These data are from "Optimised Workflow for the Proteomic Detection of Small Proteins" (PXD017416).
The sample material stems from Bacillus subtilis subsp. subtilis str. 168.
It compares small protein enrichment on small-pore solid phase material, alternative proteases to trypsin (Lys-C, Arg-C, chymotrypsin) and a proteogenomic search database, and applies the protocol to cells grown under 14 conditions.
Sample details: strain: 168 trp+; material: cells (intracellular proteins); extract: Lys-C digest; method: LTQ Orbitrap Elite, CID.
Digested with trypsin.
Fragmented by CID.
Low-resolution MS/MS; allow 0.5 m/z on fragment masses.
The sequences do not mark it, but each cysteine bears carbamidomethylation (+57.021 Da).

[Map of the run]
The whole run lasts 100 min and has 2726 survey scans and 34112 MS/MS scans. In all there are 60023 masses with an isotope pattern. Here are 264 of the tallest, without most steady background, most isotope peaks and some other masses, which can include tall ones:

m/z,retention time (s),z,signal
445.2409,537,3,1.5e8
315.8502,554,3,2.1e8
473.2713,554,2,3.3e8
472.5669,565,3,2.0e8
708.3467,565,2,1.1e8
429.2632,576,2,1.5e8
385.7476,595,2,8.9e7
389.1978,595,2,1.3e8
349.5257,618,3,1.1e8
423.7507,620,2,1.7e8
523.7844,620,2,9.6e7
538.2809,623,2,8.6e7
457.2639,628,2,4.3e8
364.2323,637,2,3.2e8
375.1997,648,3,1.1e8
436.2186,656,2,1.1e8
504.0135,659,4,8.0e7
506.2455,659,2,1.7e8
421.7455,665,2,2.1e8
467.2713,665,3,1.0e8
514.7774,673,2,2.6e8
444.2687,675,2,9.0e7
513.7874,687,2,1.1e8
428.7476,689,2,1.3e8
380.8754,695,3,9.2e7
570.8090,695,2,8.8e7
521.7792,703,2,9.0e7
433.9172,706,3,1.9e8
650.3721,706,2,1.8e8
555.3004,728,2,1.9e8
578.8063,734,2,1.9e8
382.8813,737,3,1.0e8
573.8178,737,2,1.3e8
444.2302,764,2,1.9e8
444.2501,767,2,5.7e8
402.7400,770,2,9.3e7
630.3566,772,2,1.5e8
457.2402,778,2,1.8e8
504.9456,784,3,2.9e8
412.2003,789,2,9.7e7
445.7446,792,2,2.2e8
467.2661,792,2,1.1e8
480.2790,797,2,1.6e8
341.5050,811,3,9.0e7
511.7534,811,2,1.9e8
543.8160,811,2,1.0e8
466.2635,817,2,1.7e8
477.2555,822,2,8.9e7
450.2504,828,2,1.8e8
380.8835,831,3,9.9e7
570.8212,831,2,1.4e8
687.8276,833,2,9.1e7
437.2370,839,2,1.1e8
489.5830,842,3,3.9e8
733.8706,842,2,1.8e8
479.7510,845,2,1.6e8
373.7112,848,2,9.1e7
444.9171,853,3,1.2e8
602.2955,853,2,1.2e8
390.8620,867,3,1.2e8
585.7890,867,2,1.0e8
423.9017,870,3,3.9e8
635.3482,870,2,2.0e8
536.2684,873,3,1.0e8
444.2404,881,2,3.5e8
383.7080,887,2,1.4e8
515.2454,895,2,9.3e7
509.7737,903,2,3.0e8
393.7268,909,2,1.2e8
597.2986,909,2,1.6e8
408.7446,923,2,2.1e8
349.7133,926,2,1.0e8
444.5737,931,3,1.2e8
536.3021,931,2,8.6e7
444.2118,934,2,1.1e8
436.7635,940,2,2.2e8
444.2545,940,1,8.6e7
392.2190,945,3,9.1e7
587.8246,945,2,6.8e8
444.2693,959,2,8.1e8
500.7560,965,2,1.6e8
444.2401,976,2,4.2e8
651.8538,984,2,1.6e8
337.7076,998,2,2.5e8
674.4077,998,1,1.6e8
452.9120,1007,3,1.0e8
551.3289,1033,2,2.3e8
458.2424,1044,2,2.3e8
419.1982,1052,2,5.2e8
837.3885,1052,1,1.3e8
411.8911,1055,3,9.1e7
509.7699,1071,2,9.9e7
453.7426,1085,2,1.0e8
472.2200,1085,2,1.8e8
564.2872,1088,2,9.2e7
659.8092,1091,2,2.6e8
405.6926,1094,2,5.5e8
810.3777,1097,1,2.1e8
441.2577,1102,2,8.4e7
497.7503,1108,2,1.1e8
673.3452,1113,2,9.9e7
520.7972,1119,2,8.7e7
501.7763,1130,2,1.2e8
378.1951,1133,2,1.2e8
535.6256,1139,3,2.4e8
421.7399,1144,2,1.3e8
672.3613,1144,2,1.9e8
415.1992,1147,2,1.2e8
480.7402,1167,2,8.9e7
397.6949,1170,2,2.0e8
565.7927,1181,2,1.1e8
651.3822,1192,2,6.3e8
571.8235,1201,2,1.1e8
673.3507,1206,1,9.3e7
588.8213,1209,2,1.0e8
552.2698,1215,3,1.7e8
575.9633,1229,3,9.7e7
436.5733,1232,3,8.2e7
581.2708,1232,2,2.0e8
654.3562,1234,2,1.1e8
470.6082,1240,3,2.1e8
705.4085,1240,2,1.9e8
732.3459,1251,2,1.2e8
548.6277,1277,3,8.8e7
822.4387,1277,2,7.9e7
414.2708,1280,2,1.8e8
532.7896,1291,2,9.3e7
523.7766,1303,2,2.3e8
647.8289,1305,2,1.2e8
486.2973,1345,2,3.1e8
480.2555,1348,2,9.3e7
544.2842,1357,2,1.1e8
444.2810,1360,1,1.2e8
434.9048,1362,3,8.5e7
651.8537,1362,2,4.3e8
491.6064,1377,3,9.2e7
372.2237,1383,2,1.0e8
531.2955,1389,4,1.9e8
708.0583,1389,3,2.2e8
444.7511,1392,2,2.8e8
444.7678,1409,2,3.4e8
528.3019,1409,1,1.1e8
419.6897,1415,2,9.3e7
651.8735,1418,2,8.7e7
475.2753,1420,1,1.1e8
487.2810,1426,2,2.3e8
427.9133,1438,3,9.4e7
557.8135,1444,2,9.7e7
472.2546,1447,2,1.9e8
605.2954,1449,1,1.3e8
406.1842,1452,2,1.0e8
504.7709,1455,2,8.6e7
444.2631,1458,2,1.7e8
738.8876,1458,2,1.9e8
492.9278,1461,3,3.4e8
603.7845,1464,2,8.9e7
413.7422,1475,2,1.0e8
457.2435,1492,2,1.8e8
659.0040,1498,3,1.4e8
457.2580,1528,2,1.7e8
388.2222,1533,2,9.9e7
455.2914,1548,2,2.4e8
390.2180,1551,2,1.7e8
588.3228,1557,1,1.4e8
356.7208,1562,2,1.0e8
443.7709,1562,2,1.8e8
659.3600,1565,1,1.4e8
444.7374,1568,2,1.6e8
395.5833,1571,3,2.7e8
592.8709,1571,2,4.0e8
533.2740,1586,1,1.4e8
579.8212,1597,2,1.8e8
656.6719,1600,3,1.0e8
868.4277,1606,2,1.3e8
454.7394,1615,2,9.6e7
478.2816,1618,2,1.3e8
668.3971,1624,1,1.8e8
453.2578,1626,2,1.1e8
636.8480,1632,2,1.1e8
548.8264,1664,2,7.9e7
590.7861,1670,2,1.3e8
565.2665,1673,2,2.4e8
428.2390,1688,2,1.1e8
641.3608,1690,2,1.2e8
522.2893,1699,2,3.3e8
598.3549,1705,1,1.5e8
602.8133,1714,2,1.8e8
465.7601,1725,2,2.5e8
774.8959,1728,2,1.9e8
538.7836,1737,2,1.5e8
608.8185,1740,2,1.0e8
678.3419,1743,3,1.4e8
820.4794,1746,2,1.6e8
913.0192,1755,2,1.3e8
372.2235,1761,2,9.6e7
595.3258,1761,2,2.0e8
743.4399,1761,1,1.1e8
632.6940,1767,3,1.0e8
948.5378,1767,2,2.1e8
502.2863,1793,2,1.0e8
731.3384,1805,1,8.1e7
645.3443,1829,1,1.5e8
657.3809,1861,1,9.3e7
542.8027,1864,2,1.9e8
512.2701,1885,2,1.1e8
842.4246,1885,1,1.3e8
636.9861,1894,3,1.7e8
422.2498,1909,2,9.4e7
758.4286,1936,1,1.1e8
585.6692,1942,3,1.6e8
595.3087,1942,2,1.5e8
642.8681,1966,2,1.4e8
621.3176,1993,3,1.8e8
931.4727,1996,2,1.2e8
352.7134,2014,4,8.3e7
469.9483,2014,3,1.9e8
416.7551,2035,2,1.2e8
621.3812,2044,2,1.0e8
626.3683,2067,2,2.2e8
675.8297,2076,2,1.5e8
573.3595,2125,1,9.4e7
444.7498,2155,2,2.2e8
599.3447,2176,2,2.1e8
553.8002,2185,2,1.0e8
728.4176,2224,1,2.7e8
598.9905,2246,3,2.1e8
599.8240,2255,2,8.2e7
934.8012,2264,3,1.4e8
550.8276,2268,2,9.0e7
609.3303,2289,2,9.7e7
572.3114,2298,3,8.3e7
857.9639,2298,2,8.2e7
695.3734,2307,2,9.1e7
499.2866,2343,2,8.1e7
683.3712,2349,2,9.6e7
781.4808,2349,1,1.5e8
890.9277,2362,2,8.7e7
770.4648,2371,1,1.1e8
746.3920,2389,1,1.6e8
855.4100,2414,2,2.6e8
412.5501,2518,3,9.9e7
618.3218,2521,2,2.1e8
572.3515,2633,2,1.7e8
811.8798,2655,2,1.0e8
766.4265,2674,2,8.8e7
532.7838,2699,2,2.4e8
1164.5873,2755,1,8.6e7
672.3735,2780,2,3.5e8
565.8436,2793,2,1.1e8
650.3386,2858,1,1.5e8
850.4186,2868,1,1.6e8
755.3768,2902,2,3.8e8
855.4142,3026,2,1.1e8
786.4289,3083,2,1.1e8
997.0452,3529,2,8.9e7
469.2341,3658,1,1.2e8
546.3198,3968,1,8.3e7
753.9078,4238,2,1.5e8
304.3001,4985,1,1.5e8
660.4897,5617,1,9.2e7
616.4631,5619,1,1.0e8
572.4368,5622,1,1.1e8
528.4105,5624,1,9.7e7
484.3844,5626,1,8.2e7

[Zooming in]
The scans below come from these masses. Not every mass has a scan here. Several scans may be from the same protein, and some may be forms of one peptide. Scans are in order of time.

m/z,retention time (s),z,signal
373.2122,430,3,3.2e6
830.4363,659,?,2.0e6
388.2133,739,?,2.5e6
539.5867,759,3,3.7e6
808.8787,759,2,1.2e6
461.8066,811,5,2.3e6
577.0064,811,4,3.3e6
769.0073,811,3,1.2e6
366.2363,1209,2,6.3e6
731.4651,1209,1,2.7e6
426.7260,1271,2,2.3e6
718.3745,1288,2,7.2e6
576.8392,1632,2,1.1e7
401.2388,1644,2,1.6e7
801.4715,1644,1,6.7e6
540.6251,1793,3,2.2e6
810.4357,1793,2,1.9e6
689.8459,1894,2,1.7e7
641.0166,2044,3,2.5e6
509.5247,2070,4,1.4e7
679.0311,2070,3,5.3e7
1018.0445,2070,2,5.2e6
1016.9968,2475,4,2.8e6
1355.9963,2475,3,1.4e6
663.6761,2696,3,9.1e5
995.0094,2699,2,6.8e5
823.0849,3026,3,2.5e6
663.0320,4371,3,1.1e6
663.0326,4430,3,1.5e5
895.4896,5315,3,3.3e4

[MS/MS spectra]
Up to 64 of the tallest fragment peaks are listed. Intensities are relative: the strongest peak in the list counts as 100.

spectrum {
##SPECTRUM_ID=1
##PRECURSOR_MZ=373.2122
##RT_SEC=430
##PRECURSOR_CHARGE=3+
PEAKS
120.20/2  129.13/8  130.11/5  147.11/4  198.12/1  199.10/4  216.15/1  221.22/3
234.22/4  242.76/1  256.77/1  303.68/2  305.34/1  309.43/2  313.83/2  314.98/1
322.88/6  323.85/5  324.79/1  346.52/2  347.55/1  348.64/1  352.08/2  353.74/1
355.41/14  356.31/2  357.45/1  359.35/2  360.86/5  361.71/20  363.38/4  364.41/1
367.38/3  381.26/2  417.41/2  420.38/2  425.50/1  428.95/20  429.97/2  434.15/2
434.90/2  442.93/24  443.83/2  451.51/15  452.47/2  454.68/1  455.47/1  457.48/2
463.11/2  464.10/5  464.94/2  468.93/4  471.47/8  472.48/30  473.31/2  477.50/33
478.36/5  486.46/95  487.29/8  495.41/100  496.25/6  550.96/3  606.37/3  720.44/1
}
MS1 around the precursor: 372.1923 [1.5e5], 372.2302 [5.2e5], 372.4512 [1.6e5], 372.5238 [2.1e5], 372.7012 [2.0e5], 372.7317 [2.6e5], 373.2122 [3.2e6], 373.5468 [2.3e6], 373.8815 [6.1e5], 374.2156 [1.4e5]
Explained peaks: y1 at 147.11, b4(2+) at 221.22, y2 at 234.22, y5(2+) at 303.68, b8(2+) at 442.93, b9-18(2+) at 477.50, b9(2+) at 486.46, y8(2+) at 495.41, y5 at 606.37
Best match: GARRAPQFSK
Match confidence: 0.99
Close rivals: none in contention
From: Small ribosomal subunit protein uS9 (rpsI, P21470)

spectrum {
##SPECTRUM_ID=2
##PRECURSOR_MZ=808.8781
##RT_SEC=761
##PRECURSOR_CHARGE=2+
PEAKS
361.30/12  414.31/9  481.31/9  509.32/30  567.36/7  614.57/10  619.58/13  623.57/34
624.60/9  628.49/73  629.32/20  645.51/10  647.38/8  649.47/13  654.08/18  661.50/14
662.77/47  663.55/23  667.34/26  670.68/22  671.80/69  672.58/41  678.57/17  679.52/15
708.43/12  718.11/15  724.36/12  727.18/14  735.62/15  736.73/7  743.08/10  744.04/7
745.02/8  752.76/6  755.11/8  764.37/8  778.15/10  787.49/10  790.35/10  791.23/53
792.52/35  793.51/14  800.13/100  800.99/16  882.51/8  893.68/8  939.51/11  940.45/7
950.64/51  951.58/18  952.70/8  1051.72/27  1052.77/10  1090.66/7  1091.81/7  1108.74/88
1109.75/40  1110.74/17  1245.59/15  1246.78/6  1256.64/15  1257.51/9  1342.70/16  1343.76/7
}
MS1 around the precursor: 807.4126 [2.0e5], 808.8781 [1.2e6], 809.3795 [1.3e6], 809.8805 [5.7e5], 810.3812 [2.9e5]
Explained peaks: y3 at 361.30, a5 at 481.31, b5 at 509.32, y13(2+) at 623.57, y6-17 at 661.50, b7 at 667.34, y14(2+) at 671.80, y6 at 678.57, b8 at 724.36, y7 at 735.62, y7 13C at 736.73, y8 at 792.52, y8 13C at 793.51, precursor-18(2+) at 800.13, b10 at 882.51, y9 at 893.68, b11 at 939.51, b11 13C at 940.45, y10 at 950.64, y10 13C at 951.58, y11 at 1051.72, y11 13C at 1052.77, y12-18 at 1090.66, y12 at 1108.74, y12 13C at 1109.75, y13 at 1245.59, y13 13C at 1246.78, b14 at 1256.64, b14 13C at 1257.51, y14 at 1342.70, y14 13C at 1343.76
Best match: GGCPHGTGTGGPGYTIK
Match confidence: 0.99
Close rivals: none in contention
From: Peptidyl-prolyl cis-trans isomerase B (ppiB, P35137)

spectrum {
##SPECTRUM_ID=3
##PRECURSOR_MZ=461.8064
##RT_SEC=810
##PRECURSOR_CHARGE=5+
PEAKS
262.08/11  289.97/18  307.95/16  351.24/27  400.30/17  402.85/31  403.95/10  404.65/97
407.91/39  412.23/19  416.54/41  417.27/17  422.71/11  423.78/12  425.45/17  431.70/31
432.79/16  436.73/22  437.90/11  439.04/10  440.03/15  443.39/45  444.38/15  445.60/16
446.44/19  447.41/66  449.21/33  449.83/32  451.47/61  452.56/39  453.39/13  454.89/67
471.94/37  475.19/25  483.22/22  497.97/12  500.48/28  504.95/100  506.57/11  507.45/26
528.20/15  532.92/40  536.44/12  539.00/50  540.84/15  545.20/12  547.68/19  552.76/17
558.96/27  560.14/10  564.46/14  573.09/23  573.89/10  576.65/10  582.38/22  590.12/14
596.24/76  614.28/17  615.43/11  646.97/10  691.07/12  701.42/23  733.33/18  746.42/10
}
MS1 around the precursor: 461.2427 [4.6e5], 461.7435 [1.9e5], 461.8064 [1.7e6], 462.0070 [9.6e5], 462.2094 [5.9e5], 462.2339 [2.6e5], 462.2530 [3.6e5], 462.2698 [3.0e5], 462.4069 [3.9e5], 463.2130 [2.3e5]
Explained peaks: a2 at 262.08, b2 at 289.97, y8(2+) at 407.91, y4 at 412.23, b11(3+) at 431.70, y9(2+) at 443.39, y10(2+) at 471.94, y5 at 483.22, y11(2+) at 507.45, y16(3+) at 539.00, b10(2+) at 582.38, y18(3+) or y6-18 at 596.24, y6 at 614.28, b11(2+) at 646.97, y14(2+) or b6 at 691.07, y7 at 701.42, b14(2+) at 746.42
Best match: CETEGNPHTHEAGALSMAHAGK
Match confidence: 0.99
Close rivals: none in contention
From: Peptidyl-prolyl cis-trans isomerase B (ppiB, P35137)

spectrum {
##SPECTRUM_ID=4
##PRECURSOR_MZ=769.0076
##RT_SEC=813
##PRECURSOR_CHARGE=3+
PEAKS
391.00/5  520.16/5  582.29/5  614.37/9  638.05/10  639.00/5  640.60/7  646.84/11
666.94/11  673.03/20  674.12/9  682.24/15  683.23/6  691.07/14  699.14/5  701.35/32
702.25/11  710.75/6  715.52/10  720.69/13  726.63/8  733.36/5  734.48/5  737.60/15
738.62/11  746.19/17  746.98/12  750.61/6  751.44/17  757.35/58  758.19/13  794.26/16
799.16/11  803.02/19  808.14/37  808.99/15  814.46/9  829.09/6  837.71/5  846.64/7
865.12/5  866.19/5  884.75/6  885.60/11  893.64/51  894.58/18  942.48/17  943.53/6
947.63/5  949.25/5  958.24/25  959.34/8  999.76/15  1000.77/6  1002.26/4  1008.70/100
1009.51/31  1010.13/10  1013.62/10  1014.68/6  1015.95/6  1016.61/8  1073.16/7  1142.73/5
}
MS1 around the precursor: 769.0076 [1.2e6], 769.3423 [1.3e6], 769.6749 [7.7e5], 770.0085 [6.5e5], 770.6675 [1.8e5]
Same neutral mass as scan 3, in a different charge state and at about the same time. The peaks in common include scan 3's b10(2+), b11(2+), b14(2+), y6 and y7.
Explained peaks: b3 at 391.00, b4 at 520.16, b10(2+) at 582.29, y6 at 614.37, y13(2+) at 640.60, b11(2+) at 646.84, y14(2+) or b6 at 691.07, y7 at 701.35, y7 13C at 702.25, b13(2+) at 710.75, b14(2+) at 746.19, b15(2+) at 803.02, y16(2+) at 808.14, y8 at 814.46, b16(2+) at 846.64, y17(2+) at 865.12, y9 at 885.60, y18(2+) at 893.64, y10 at 942.48, y10 13C at 943.53, b18(2+) at 947.63, y19(2+) at 958.24, y20(2+) at 1008.70, y11 at 1013.62, y11 13C at 1014.68, b19(2+) at 1015.95, y21(2+) at 1073.16, y12 at 1142.73
Best match: CETEGNPHTHEAGALSMAHAGK
Match confidence: 0.99
Close rivals: none in contention
From: Peptidyl-prolyl cis-trans isomerase B (ppiB, P35137)

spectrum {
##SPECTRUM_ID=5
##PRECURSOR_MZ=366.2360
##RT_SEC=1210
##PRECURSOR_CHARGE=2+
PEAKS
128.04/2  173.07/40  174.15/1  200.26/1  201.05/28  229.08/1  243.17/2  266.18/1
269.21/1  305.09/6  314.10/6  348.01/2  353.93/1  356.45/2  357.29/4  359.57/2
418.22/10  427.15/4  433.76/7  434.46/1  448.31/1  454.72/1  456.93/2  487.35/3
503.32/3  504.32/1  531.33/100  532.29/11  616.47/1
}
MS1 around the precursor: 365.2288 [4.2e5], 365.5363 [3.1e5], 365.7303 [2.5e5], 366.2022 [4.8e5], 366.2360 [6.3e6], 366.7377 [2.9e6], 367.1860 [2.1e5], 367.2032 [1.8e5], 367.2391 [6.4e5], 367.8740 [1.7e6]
Explained peaks: a2 at 173.07, b2 at 201.05, y3 at 305.09, b3 at 314.10, precursor-18(2+) at 357.29, y4 at 418.22, b4 at 427.15, y5 at 531.33, y5 13C at 532.29
Best match: SIIIGTK
Match confidence: 0.85
Close rivals: none in contention
From: RNA-binding protein YbxF (rulS, P46350)

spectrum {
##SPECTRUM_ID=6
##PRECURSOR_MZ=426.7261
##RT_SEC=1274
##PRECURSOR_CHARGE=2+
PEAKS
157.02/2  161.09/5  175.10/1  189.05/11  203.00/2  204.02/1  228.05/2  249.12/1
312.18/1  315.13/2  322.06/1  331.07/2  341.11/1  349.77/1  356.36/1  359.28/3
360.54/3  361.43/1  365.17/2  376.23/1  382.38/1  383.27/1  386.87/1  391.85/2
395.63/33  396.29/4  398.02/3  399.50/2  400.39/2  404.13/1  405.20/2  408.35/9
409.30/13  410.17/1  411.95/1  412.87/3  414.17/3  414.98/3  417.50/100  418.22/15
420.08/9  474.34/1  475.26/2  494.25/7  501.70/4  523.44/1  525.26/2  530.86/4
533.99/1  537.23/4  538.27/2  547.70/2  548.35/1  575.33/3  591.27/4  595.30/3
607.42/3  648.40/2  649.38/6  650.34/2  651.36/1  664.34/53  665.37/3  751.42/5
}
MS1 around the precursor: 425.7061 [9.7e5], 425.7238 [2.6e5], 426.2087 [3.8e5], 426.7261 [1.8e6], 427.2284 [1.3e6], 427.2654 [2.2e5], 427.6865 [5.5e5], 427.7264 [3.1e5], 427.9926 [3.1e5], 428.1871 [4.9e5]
Explained peaks: a2 at 161.09, b2 at 189.05, b4 at 359.28, precursor-18(2+) at 417.50, y4 at 494.25, y5 at 607.42, y6 at 664.34, y6 13C at 665.37, y7 at 751.42
Best match: TSGLEFAK
Match confidence: 0.98
Close rivals: none in contention
From: Peptidyl-prolyl cis-trans isomerase B (ppiB, P35137)

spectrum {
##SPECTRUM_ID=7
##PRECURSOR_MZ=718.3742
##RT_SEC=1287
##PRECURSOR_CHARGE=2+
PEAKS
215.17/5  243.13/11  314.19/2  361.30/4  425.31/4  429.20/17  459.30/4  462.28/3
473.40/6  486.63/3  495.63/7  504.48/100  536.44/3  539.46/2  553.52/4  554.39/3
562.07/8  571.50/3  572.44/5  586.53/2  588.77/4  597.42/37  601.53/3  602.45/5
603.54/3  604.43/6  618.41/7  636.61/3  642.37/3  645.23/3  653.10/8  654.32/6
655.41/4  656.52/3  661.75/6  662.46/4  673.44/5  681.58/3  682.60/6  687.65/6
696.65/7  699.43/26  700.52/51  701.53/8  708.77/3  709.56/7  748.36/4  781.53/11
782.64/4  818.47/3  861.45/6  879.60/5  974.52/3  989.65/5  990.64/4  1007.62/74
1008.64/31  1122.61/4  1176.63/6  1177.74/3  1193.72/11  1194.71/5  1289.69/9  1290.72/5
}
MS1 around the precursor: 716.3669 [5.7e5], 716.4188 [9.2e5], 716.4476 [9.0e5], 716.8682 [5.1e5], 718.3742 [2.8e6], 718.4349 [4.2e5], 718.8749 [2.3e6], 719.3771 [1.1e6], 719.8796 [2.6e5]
Explained peaks: a2 at 215.17, b2 at 243.13, b3 at 314.19, y3 at 361.30, b4 at 429.20, y4 at 462.28, y8(2+) at 504.48, y9(2+) at 562.07, y10(2+) at 597.42, y5 at 618.41, precursor-18(2+) at 709.56, y6 at 781.53, y6 13C at 782.64, b7 at 818.47, b8 at 974.52, y8-18 at 989.65, y8 at 1007.62, y8 13C at 1008.64, y9 at 1122.61, y10 at 1193.72, y10 13C at 1194.71, b11 at 1289.69, b11 13C at 1290.72
Best match: LEADPEYRTTLK
Match confidence: 0.99
Close rivals: none in contention
From: Small ribosomal subunit protein uS9 (rpsI, P21470)

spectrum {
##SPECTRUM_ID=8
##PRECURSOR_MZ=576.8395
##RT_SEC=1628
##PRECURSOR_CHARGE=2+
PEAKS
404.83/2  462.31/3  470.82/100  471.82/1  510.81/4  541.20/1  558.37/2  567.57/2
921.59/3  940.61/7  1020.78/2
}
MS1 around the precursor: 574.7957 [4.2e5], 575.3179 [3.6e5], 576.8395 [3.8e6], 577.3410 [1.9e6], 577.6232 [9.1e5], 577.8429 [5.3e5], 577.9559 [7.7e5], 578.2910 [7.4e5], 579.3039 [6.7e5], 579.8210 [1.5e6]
Explained peaks: y9(2+) at 470.82, b10(2+) at 510.81, b9 at 921.59, y9 at 940.61, b10 at 1020.78
Best match: LVPGEGRIVVN
Match confidence: 0.80
Close rivals: none in contention
From: Small ribosomal subunit protein uS9 (rpsI, P21470), if the peptide is right

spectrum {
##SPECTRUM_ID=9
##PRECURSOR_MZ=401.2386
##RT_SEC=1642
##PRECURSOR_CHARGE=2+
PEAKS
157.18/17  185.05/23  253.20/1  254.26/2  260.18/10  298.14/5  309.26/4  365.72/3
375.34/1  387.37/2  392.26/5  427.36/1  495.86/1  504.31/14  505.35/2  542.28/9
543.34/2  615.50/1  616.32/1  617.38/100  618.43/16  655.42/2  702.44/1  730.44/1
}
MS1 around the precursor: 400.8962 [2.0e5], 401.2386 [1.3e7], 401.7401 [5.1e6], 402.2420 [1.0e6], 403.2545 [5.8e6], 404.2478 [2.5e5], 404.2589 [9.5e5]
Explained peaks: a2 at 157.18, b2 at 185.05, y2 at 260.18, b3 at 298.14, y5(2+) at 309.26, y6(2+) at 365.72, precursor-18(2+) at 392.26, y4 at 504.31, y4 13C at 505.35, b5 at 542.28, b5 13C at 543.34, y5 at 617.38, y5 13C at 618.43, b6 at 655.42
Best match: ALIEDIK
Match confidence: 0.99
Close rivals: none in contention
From: Small ribosomal subunit protein uS9 (rpsI, P21470) (or a close relative)

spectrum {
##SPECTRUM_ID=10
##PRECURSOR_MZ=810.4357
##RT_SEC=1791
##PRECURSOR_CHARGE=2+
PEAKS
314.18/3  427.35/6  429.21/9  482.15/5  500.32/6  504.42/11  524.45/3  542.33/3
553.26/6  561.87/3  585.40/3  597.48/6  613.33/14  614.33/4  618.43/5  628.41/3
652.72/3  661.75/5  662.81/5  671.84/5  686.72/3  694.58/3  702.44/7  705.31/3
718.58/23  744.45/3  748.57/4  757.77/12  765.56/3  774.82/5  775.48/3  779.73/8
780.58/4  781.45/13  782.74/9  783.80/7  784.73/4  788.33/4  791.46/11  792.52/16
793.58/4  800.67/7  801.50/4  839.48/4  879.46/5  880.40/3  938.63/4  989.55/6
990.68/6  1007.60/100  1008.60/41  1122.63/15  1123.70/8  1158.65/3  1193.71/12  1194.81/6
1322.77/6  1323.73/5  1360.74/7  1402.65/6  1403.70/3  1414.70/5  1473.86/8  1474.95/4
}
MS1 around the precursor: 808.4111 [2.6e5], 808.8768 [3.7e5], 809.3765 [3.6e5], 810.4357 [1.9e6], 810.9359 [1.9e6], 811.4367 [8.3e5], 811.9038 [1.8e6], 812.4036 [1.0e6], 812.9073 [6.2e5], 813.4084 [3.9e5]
Compared with scan 7, this peptide measures about 184.12 Da heavier. Recurring here: scan 7's y5, y6, y8, y8(2+), y9, y9(2+), y10 and y10(2+). Shifted by that mass: that scan's b2 to 427.35 (b4 here), b4 to 613.33 (b6 here), b8 to 1158.65 (b10 here), b11 to 1473.86 (b13 here).
Explained peaks: b4 at 427.35, y8(2+) at 504.42, y9(2+) at 561.87, a6 at 585.40, y10(2+) at 597.48, b6 at 613.33, b6 13C at 614.33, y5 at 618.43, y12(2+) at 718.58, y6 at 781.45, b8 at 839.48, y8-18 at 989.55, y8 at 1007.60, y8 13C at 1008.60, y9 at 1122.63, y9 13C at 1123.70, b10 at 1158.65, y10 at 1193.71, y10 13C at 1194.81, y11 at 1322.77, y11 13C at 1323.73, b12 at 1360.74, b13 at 1473.86, b13 13C at 1474.95
Best match: ALLEADPEYRTTLK
Match confidence: 0.99
Close rivals: none in contention
From: Small ribosomal subunit protein uS9 (rpsI, P21470)

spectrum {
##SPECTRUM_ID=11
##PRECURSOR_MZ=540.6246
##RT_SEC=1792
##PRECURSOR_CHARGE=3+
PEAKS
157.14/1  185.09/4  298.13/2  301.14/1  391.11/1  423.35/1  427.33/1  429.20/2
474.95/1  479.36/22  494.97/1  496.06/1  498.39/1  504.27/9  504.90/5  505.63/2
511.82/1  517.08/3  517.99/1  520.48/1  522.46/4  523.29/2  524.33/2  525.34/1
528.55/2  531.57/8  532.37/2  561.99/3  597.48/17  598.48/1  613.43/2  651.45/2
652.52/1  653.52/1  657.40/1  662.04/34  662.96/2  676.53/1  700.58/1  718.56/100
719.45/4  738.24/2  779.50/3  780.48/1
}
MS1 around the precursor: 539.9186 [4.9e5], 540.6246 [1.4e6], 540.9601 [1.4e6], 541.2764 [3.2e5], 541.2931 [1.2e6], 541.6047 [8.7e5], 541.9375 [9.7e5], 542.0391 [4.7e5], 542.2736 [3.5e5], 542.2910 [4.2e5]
Same neutral mass as scan 10, at another charge and at about the same time. Shared peaks include that scan's b6, y8(2+), y9(2+), y10(2+) and y12(2+).
Explained peaks: b2 at 185.09, b3 at 298.13, y12(3+) at 479.36, y8(2+) at 504.27, y13(3+) at 517.08, y9(2+) at 561.99, y10(2+) at 597.48, b6 at 613.43, y11(2+) at 662.04, y12(2+) at 718.56
Best match: ALLEADPEYRTTLK
Match confidence: 0.90
Close rivals: none in contention
From: Small ribosomal subunit protein uS9 (rpsI, P21470)

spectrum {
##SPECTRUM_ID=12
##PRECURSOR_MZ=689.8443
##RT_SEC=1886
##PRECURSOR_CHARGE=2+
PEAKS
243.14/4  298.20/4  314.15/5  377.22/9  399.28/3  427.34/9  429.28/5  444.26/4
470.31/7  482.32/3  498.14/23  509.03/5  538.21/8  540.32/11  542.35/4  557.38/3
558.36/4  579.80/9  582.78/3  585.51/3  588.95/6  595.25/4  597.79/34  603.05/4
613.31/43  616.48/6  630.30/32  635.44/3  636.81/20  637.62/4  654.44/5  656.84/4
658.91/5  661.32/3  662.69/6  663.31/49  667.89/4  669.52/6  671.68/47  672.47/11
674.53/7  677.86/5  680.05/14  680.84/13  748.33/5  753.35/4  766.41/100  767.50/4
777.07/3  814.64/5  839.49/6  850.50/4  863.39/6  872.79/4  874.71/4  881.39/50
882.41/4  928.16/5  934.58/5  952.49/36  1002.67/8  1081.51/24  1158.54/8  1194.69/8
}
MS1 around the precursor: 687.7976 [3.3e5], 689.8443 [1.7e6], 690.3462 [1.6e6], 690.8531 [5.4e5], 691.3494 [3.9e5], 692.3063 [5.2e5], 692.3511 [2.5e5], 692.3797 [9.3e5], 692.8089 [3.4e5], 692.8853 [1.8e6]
Compared with scan 11, the neutral mass is about 241.18 Da lighter. Recurring here: scan 11's b3 and b6. Shifted by that mass, divided by the ion's charge: scan 11's y12(2+) to 597.79 (y10(2+) here).
Explained peaks: b3 at 298.20, y3 at 377.22, a4 at 399.28, b4 at 427.34, a5 at 470.31, b5 at 498.14, y4 at 540.32, b10(2+) at 579.80, b6-18 at 595.25, y10(2+) at 597.79, b6 at 613.31, b11(2+) at 630.30, y11(2+) at 654.44, y6-18 at 748.33, y6 at 766.41, y6 13C at 767.50, b8 at 839.49, y7-18 at 863.39, y7 at 881.39, y7 13C at 882.41, y8 at 952.49, b9 at 1002.67, y9 at 1081.51, b10 at 1158.54, y10 at 1194.69
Best match: ALLEADPEYRTT
Match confidence: 0.99
Close rivals: none in contention
From: Small ribosomal subunit protein uS9 (rpsI, P21470)

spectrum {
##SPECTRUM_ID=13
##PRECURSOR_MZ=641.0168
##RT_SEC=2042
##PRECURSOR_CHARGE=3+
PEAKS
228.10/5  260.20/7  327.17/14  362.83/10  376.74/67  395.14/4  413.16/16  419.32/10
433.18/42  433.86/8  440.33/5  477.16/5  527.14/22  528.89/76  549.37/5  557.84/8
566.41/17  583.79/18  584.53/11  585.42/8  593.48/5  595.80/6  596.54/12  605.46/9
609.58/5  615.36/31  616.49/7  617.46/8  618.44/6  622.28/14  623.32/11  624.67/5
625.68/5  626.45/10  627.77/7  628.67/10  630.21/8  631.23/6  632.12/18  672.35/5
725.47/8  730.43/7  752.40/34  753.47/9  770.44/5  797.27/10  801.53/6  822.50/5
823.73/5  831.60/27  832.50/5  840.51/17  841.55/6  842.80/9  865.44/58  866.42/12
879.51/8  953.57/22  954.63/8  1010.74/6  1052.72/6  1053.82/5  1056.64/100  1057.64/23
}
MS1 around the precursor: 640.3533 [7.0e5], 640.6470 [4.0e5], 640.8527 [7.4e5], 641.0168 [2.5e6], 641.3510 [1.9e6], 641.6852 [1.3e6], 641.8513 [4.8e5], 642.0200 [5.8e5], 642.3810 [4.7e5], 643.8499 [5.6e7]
Explained peaks: y2 at 260.20, b6(2+) at 376.74, b7(2+) at 433.18, y10(2+) at 528.89, b11(2+) at 596.54, b5 at 615.36, b5 13C at 616.49, y5 at 617.46, y6 at 730.43, b6 at 752.40, b6 13C at 753.47, y7 at 801.53, b15(2+) at 831.60, b7 at 865.44, b7 13C at 866.42, y10 at 1056.64, y10 13C at 1057.64
Best match: REISEHIPSAALIEDIK
Match confidence: 0.90
Close rivals: none in contention
From: Small ribosomal subunit protein uS9 (rpsI, P21470)

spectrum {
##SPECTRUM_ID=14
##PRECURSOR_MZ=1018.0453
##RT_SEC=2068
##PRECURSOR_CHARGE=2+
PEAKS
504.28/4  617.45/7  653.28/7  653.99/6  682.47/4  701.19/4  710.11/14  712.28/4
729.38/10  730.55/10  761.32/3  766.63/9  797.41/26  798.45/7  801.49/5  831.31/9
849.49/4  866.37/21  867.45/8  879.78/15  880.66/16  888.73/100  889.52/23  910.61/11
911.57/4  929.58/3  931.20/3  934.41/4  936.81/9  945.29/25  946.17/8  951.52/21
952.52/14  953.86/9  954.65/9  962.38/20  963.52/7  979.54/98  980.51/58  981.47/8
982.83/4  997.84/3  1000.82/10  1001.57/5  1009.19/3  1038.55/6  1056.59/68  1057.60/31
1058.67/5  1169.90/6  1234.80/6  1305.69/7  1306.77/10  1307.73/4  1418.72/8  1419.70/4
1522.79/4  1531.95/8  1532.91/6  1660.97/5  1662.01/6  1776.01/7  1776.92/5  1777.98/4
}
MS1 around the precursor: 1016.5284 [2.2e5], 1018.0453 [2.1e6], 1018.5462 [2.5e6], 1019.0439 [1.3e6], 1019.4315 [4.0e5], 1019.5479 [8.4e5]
Compared with scan 13, the neutral mass is about 114.05 Da heavier. The peaks in common include that scan's y5, y6, y7 and y10. Moved by the same mass, divided by the ion's charge: that scan's b5 to 729.38 (b6 here), b6 to 866.37 (b7 here), b7 to 979.54 (b8 here), b15(2+) to 888.73 (b16(2+) here).
Explained peaks: y4 at 504.28, y5 at 617.45, y12(2+) at 653.99, b6-17 at 712.28, b6 at 729.38, y6 at 730.55, b14(2+) at 766.63, y7 at 801.49, b7-17 at 849.49, b7 at 866.37, b7 13C at 867.45, b16(2+) at 888.73, b17(2+) at 945.29, a8 at 951.52, b8-17 at 962.38, b8-17 13C at 963.52, b8 at 979.54, b8 13C at 980.51, precursor-18(2+) at 1009.19, y10-18 at 1038.55, y10 at 1056.59, y10 13C at 1057.60, b12 at 1305.69, y12 at 1306.77, y12 13C at 1307.73, b13 at 1418.72, b13 13C at 1419.70, y14 at 1522.79, b14 at 1531.95, b14 13C at 1532.91, b15 at 1660.97, b15 13C at 1662.01, b16 at 1776.01, b16 13C at 1776.92
Best match: NREISEHIPSAALIEDIK
Match confidence: 0.99
Close rivals: none in contention
From: Small ribosomal subunit protein uS9 (rpsI, P21470)

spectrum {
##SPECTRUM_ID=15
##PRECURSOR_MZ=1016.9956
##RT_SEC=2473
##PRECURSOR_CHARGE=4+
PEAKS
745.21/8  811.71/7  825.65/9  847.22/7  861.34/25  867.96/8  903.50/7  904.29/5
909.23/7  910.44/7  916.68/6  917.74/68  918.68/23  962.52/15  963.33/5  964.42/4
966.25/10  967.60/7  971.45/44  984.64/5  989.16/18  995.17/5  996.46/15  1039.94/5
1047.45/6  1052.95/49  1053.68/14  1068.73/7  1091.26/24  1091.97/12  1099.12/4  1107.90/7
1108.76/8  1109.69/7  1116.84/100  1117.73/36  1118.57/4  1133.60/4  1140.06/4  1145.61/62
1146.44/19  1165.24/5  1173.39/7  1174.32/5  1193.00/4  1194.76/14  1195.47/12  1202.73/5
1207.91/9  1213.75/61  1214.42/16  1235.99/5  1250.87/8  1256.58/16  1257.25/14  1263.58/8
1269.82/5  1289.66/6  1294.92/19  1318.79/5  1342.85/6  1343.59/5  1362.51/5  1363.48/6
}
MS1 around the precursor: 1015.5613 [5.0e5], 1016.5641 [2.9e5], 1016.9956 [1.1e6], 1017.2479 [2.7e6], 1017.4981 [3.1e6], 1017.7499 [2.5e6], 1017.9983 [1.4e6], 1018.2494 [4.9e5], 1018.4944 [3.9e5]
Explained peaks: b8 at 910.44, b16(2+) at 917.74, y28(3+) at 962.52, y20(2+) or b17(2+) at 966.25, y31(3+) at 1052.95, b31(3+) at 1091.97, y12 or b20-18(2+) at 1108.76, y23(2+) at 1116.84, y33(3+) at 1145.61, y35(3+) or y25-18(2+) at 1213.75, y36(3+) at 1256.58
Best match: LANEGFYDGLTFHRVIPGFVSQGGCPHGTGTGGPGYTIK
Match confidence: 0.90
Close rivals: none in contention
From: Peptidyl-prolyl cis-trans isomerase B (ppiB, P35137)

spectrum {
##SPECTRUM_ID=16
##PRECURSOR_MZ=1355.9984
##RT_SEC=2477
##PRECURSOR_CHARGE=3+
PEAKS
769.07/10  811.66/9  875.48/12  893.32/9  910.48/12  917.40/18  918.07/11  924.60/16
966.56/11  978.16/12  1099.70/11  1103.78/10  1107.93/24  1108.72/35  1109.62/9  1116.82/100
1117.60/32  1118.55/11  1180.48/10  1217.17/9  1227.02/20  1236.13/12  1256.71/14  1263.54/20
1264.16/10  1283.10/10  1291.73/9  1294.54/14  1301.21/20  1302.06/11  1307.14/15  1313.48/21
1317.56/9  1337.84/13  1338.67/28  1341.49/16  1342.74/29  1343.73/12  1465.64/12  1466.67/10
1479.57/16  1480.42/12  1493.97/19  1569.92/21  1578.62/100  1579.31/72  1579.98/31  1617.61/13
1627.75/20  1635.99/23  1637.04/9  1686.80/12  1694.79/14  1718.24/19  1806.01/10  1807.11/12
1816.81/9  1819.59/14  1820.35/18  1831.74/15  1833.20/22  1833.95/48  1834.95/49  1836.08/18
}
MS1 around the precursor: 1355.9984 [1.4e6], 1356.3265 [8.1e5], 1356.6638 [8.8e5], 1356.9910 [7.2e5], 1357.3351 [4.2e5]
Explained peaks: b14(2+) at 811.66, y9-18 at 875.48, y9 or b8-17 at 893.32, b8 at 910.48, y12 at 1108.72, y12 13C at 1109.62, y23(2+) at 1116.82, y37(3+) at 1294.54, y14 at 1342.74, y14 13C at 1343.73, b13 at 1465.64, b13 13C at 1466.67, b27(2+) at 1479.57, y31(2+) at 1578.62, y32(2+) at 1635.99, b33(2+) at 1694.79, a16 at 1806.01, y35(2+) at 1819.59, y19 at 1831.74, b16 at 1833.95, b16 13C at 1834.95
Best match: LANEGFYDGLTFHRVIPGFVSQGGCPHGTGTGGPGYTIK via the M+1 peak
Match confidence: 0.70
Close rivals: LANEGFYDGLTFHRVIPGFVSQ(+0.98)GGCPHGTGTGGPGYTIK 0.05
Either deamidation, or the instrument picked a heavier isotope.
From: Peptidyl-prolyl cis-trans isomerase B (ppiB, P35137), if the peptide is right

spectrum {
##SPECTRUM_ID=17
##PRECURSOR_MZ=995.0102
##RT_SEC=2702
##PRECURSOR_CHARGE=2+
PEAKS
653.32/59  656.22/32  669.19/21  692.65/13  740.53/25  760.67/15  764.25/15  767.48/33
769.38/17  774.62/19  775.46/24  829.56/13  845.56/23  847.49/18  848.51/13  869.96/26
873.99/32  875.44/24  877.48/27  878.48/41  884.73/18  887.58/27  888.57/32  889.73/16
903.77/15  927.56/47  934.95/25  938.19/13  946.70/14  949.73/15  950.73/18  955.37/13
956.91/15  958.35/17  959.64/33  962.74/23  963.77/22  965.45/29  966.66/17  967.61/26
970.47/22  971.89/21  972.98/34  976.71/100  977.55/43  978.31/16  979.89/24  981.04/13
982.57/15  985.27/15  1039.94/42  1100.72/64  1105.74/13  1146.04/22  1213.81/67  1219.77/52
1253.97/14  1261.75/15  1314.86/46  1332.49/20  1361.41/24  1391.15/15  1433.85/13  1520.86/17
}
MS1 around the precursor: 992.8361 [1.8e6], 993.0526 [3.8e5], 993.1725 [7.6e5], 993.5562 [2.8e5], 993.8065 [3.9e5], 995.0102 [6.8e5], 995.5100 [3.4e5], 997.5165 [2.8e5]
Explained peaks: y5 at 653.32, y6 at 740.53, y15(2+) at 873.99, y7 at 877.48, b8 at 884.73, y9 at 1105.74, y10 at 1219.77, y12 or b13-18 at 1433.85, y13 at 1520.86
Best match: IEILSTINVEHSDDLYK
Match confidence: 0.99
Close rivals: none in contention
From: Uncharacterized protein YpmA (ypmA, P54395)

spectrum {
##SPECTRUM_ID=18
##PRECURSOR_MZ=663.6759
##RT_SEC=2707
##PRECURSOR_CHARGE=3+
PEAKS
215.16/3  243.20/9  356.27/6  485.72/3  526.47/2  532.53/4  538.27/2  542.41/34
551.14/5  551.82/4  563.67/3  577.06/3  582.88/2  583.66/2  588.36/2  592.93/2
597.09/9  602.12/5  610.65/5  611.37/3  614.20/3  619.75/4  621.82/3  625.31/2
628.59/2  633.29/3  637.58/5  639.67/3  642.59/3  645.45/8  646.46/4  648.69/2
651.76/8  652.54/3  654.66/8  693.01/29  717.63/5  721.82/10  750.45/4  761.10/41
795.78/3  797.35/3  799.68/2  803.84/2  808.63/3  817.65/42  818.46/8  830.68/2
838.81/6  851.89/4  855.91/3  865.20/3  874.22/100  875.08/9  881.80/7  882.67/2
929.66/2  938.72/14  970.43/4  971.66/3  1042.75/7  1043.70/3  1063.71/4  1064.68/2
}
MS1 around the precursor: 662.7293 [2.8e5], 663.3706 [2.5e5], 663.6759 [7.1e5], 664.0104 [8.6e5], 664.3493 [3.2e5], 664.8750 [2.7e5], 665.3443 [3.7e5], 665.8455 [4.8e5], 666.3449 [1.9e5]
Explained peaks: a2 at 215.16, b2 at 243.20, b3 at 356.27, y13(2+) at 761.10, y14(2+) at 817.65, y15(2+) at 874.22, y16(2+) at 938.72
Best match: IEILSTINVEHSDDLYK
Match confidence: 0.99
Close rivals: none in contention
From: Uncharacterized protein YpmA (ypmA, P54395)

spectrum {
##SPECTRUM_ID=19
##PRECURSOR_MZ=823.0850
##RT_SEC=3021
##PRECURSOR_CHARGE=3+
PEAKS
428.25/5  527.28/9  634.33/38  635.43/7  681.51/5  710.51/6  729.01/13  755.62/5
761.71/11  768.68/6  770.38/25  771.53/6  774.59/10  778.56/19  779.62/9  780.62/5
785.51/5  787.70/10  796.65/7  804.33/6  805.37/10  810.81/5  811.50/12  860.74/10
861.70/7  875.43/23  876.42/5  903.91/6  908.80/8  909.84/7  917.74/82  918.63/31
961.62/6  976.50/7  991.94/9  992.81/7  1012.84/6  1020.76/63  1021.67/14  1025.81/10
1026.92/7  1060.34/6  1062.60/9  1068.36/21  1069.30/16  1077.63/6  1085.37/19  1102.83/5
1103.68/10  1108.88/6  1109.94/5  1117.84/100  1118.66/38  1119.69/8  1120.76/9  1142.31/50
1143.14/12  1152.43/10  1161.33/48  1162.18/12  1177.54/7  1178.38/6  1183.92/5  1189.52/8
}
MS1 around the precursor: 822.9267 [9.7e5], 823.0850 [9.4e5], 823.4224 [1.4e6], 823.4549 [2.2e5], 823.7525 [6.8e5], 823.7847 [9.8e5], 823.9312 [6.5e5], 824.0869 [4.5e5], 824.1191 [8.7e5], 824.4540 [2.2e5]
Explained peaks: b4 at 428.25, y6 at 634.33, y6 13C at 635.43, b21(3+) at 774.59, b14(2+) at 811.50, b15(2+) at 860.74, b16(2+) at 917.74, y17(2+) at 991.94, y18(2+) at 1020.76, b10-18 at 1062.60, b19(2+) at 1068.36, y19(2+) at 1085.37, b20(2+) at 1117.84, y20(2+) at 1142.31, b21(2+) at 1161.33, y21(2+) at 1177.54
Best match: LANEGFYDGLTFHRVIPGFVSQ
Match confidence: 0.99
Close rivals: none in contention
From: Peptidyl-prolyl cis-trans isomerase B (ppiB, P35137)

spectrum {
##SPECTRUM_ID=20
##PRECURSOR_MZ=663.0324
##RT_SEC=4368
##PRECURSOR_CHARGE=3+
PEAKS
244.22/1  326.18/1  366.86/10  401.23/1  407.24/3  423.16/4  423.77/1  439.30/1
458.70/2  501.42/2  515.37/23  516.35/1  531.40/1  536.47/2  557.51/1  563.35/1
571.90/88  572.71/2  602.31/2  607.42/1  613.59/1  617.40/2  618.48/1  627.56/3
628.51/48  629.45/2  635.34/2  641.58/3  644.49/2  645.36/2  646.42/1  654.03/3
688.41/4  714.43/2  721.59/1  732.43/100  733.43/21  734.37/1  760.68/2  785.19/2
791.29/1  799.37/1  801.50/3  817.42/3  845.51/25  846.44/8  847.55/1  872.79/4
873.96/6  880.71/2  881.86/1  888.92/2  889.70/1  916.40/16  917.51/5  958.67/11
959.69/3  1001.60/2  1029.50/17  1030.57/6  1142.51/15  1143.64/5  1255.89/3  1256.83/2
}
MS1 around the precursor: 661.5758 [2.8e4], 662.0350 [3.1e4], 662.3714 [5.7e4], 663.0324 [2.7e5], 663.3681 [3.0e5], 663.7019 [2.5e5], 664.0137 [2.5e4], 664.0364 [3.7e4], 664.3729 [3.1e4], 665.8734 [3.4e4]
Explained peaks: -
Best match: no reliable match

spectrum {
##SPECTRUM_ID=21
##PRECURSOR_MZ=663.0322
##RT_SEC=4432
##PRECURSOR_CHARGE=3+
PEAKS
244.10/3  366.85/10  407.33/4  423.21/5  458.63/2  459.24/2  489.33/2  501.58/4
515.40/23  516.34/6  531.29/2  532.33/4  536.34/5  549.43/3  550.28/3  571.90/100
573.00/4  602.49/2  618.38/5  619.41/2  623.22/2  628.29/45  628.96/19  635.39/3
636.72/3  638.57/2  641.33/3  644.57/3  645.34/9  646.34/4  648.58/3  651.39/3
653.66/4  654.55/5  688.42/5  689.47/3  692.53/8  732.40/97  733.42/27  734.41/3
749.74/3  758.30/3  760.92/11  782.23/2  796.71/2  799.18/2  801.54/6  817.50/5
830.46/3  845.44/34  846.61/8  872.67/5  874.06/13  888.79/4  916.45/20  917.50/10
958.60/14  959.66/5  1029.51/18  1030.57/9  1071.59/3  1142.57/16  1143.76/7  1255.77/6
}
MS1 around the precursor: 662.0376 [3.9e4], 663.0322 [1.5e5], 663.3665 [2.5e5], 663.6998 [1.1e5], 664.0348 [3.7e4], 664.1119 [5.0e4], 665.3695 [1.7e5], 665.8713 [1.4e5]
Explained peaks: y6(2+) at 366.85, b9(2+) at 515.40, y4 at 531.29, y9(2+) at 536.34, b10(2+) at 571.90, b11(2+) at 628.29, y5 at 645.34, y5 13C at 646.34, y6 at 732.40, y6 13C at 733.42, b7 at 801.54, y7 at 845.44, y7 13C at 846.61, b8 at 916.45, b8 13C at 917.50, y8 at 958.60, y8 13C at 959.66, b9 at 1029.51, b9 13C at 1030.57, y9 at 1071.59, b10 at 1142.57, b10 13C at 1143.76, b11 at 1255.77
Best match: GVYPWTPN(+0.98)ILLSNRSLR
Match confidence: 0.50
Close rivals: none in contention
From: Uncharacterized protein (B4122_2389, A0AAP1E5I1), if the peptide is right

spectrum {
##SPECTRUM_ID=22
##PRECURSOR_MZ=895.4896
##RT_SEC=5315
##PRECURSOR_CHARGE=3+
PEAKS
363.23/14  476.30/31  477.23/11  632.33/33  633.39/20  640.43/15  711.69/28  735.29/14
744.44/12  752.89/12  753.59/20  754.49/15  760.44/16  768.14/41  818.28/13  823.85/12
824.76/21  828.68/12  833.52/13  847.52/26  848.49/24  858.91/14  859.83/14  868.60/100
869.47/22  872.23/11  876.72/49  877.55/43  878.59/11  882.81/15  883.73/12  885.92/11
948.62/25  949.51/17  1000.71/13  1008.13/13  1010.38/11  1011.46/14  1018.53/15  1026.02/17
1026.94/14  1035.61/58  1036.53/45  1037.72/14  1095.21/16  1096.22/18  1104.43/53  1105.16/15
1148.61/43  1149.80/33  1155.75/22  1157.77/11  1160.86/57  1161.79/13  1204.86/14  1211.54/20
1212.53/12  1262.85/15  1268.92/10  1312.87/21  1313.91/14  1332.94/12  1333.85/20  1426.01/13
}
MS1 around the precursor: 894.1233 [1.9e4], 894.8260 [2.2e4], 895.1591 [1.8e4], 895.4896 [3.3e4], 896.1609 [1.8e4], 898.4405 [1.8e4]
Explained peaks: -
Best match: unassigned

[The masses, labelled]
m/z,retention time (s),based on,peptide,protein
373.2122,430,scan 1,GARRAPQFSK,rpsI
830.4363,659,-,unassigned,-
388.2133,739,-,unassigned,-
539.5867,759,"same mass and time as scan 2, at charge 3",GGCPHGTGTGGPGYTIK,ppiB
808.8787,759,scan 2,GGCPHGTGTGGPGYTIK,ppiB
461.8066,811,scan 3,CETEGNPHTHEAGALSMAHAGK,ppiB
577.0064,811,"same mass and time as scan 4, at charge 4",CETEGNPHTHEAGALSMAHAGK,ppiB
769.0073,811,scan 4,CETEGNPHTHEAGALSMAHAGK,ppiB
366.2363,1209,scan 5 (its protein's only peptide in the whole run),SIIIGTK,rulS (rests on one peptide)
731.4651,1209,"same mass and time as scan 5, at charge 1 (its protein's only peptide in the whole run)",SIIIGTK,rulS (rests on one peptide)
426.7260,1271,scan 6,TSGLEFAK,ppiB
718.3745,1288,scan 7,LEADPEYRTTLK,rpsI
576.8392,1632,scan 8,LVPGEGRIVVN (uncertain),"rpsI, if the peptide is right"
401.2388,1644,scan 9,ALIEDIK,rpsI (or a close relative)
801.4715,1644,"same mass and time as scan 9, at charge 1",ALIEDIK,rpsI (or a close relative)
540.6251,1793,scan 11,ALLEADPEYRTTLK,rpsI
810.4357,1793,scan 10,ALLEADPEYRTTLK,rpsI
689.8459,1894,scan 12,ALLEADPEYRTT,rpsI
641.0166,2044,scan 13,REISEHIPSAALIEDIK,rpsI
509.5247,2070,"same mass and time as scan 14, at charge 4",NREISEHIPSAALIEDIK,rpsI
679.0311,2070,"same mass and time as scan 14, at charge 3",NREISEHIPSAALIEDIK,rpsI
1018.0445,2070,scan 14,NREISEHIPSAALIEDIK,rpsI
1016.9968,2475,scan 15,LANEGFYDGLTFHRVIPGFVSQGGCPHGTGTGGPGYTIK,ppiB
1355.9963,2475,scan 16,LANEGFYDGLTFHRVIPGFVSQGGCPHGTGTGGPGYTIK via the M+1 peak (uncertain),"ppiB, if the peptide is right"
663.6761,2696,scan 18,IEILSTINVEHSDDLYK,ypmA
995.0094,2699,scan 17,IEILSTINVEHSDDLYK,ypmA
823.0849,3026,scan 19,LANEGFYDGLTFHRVIPGFVSQ,ppiB
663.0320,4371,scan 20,unassigned,-
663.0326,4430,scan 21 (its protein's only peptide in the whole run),GVYPWTPN(+0.98)ILLSNRSLR (uncertain),"Uncharacterized protein (A0AAP1E5I1), if the peptide is right (rests on one peptide)"
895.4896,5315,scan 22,unassigned,-

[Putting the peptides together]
- Scans 1, 7, 9, 10, 11, 12, 13 and 14: 7 peptides of Small ribosomal subunit protein uS9 (rpsI, P21470). These scans cover residues 32-49, 86-99 and 120-129 of its 130 residues. 1 of the peptides could also come from a close relative. Scan 8 may belong here too.
- Scans 2, 3, 4, 6, 15 and 19: 5 peptides of Peptidyl-prolyl cis-trans isomerase B (ppiB, P35137). These scans cover residues 33-93 and 121-128 of its 143 residues. Scan 16 may belong here too.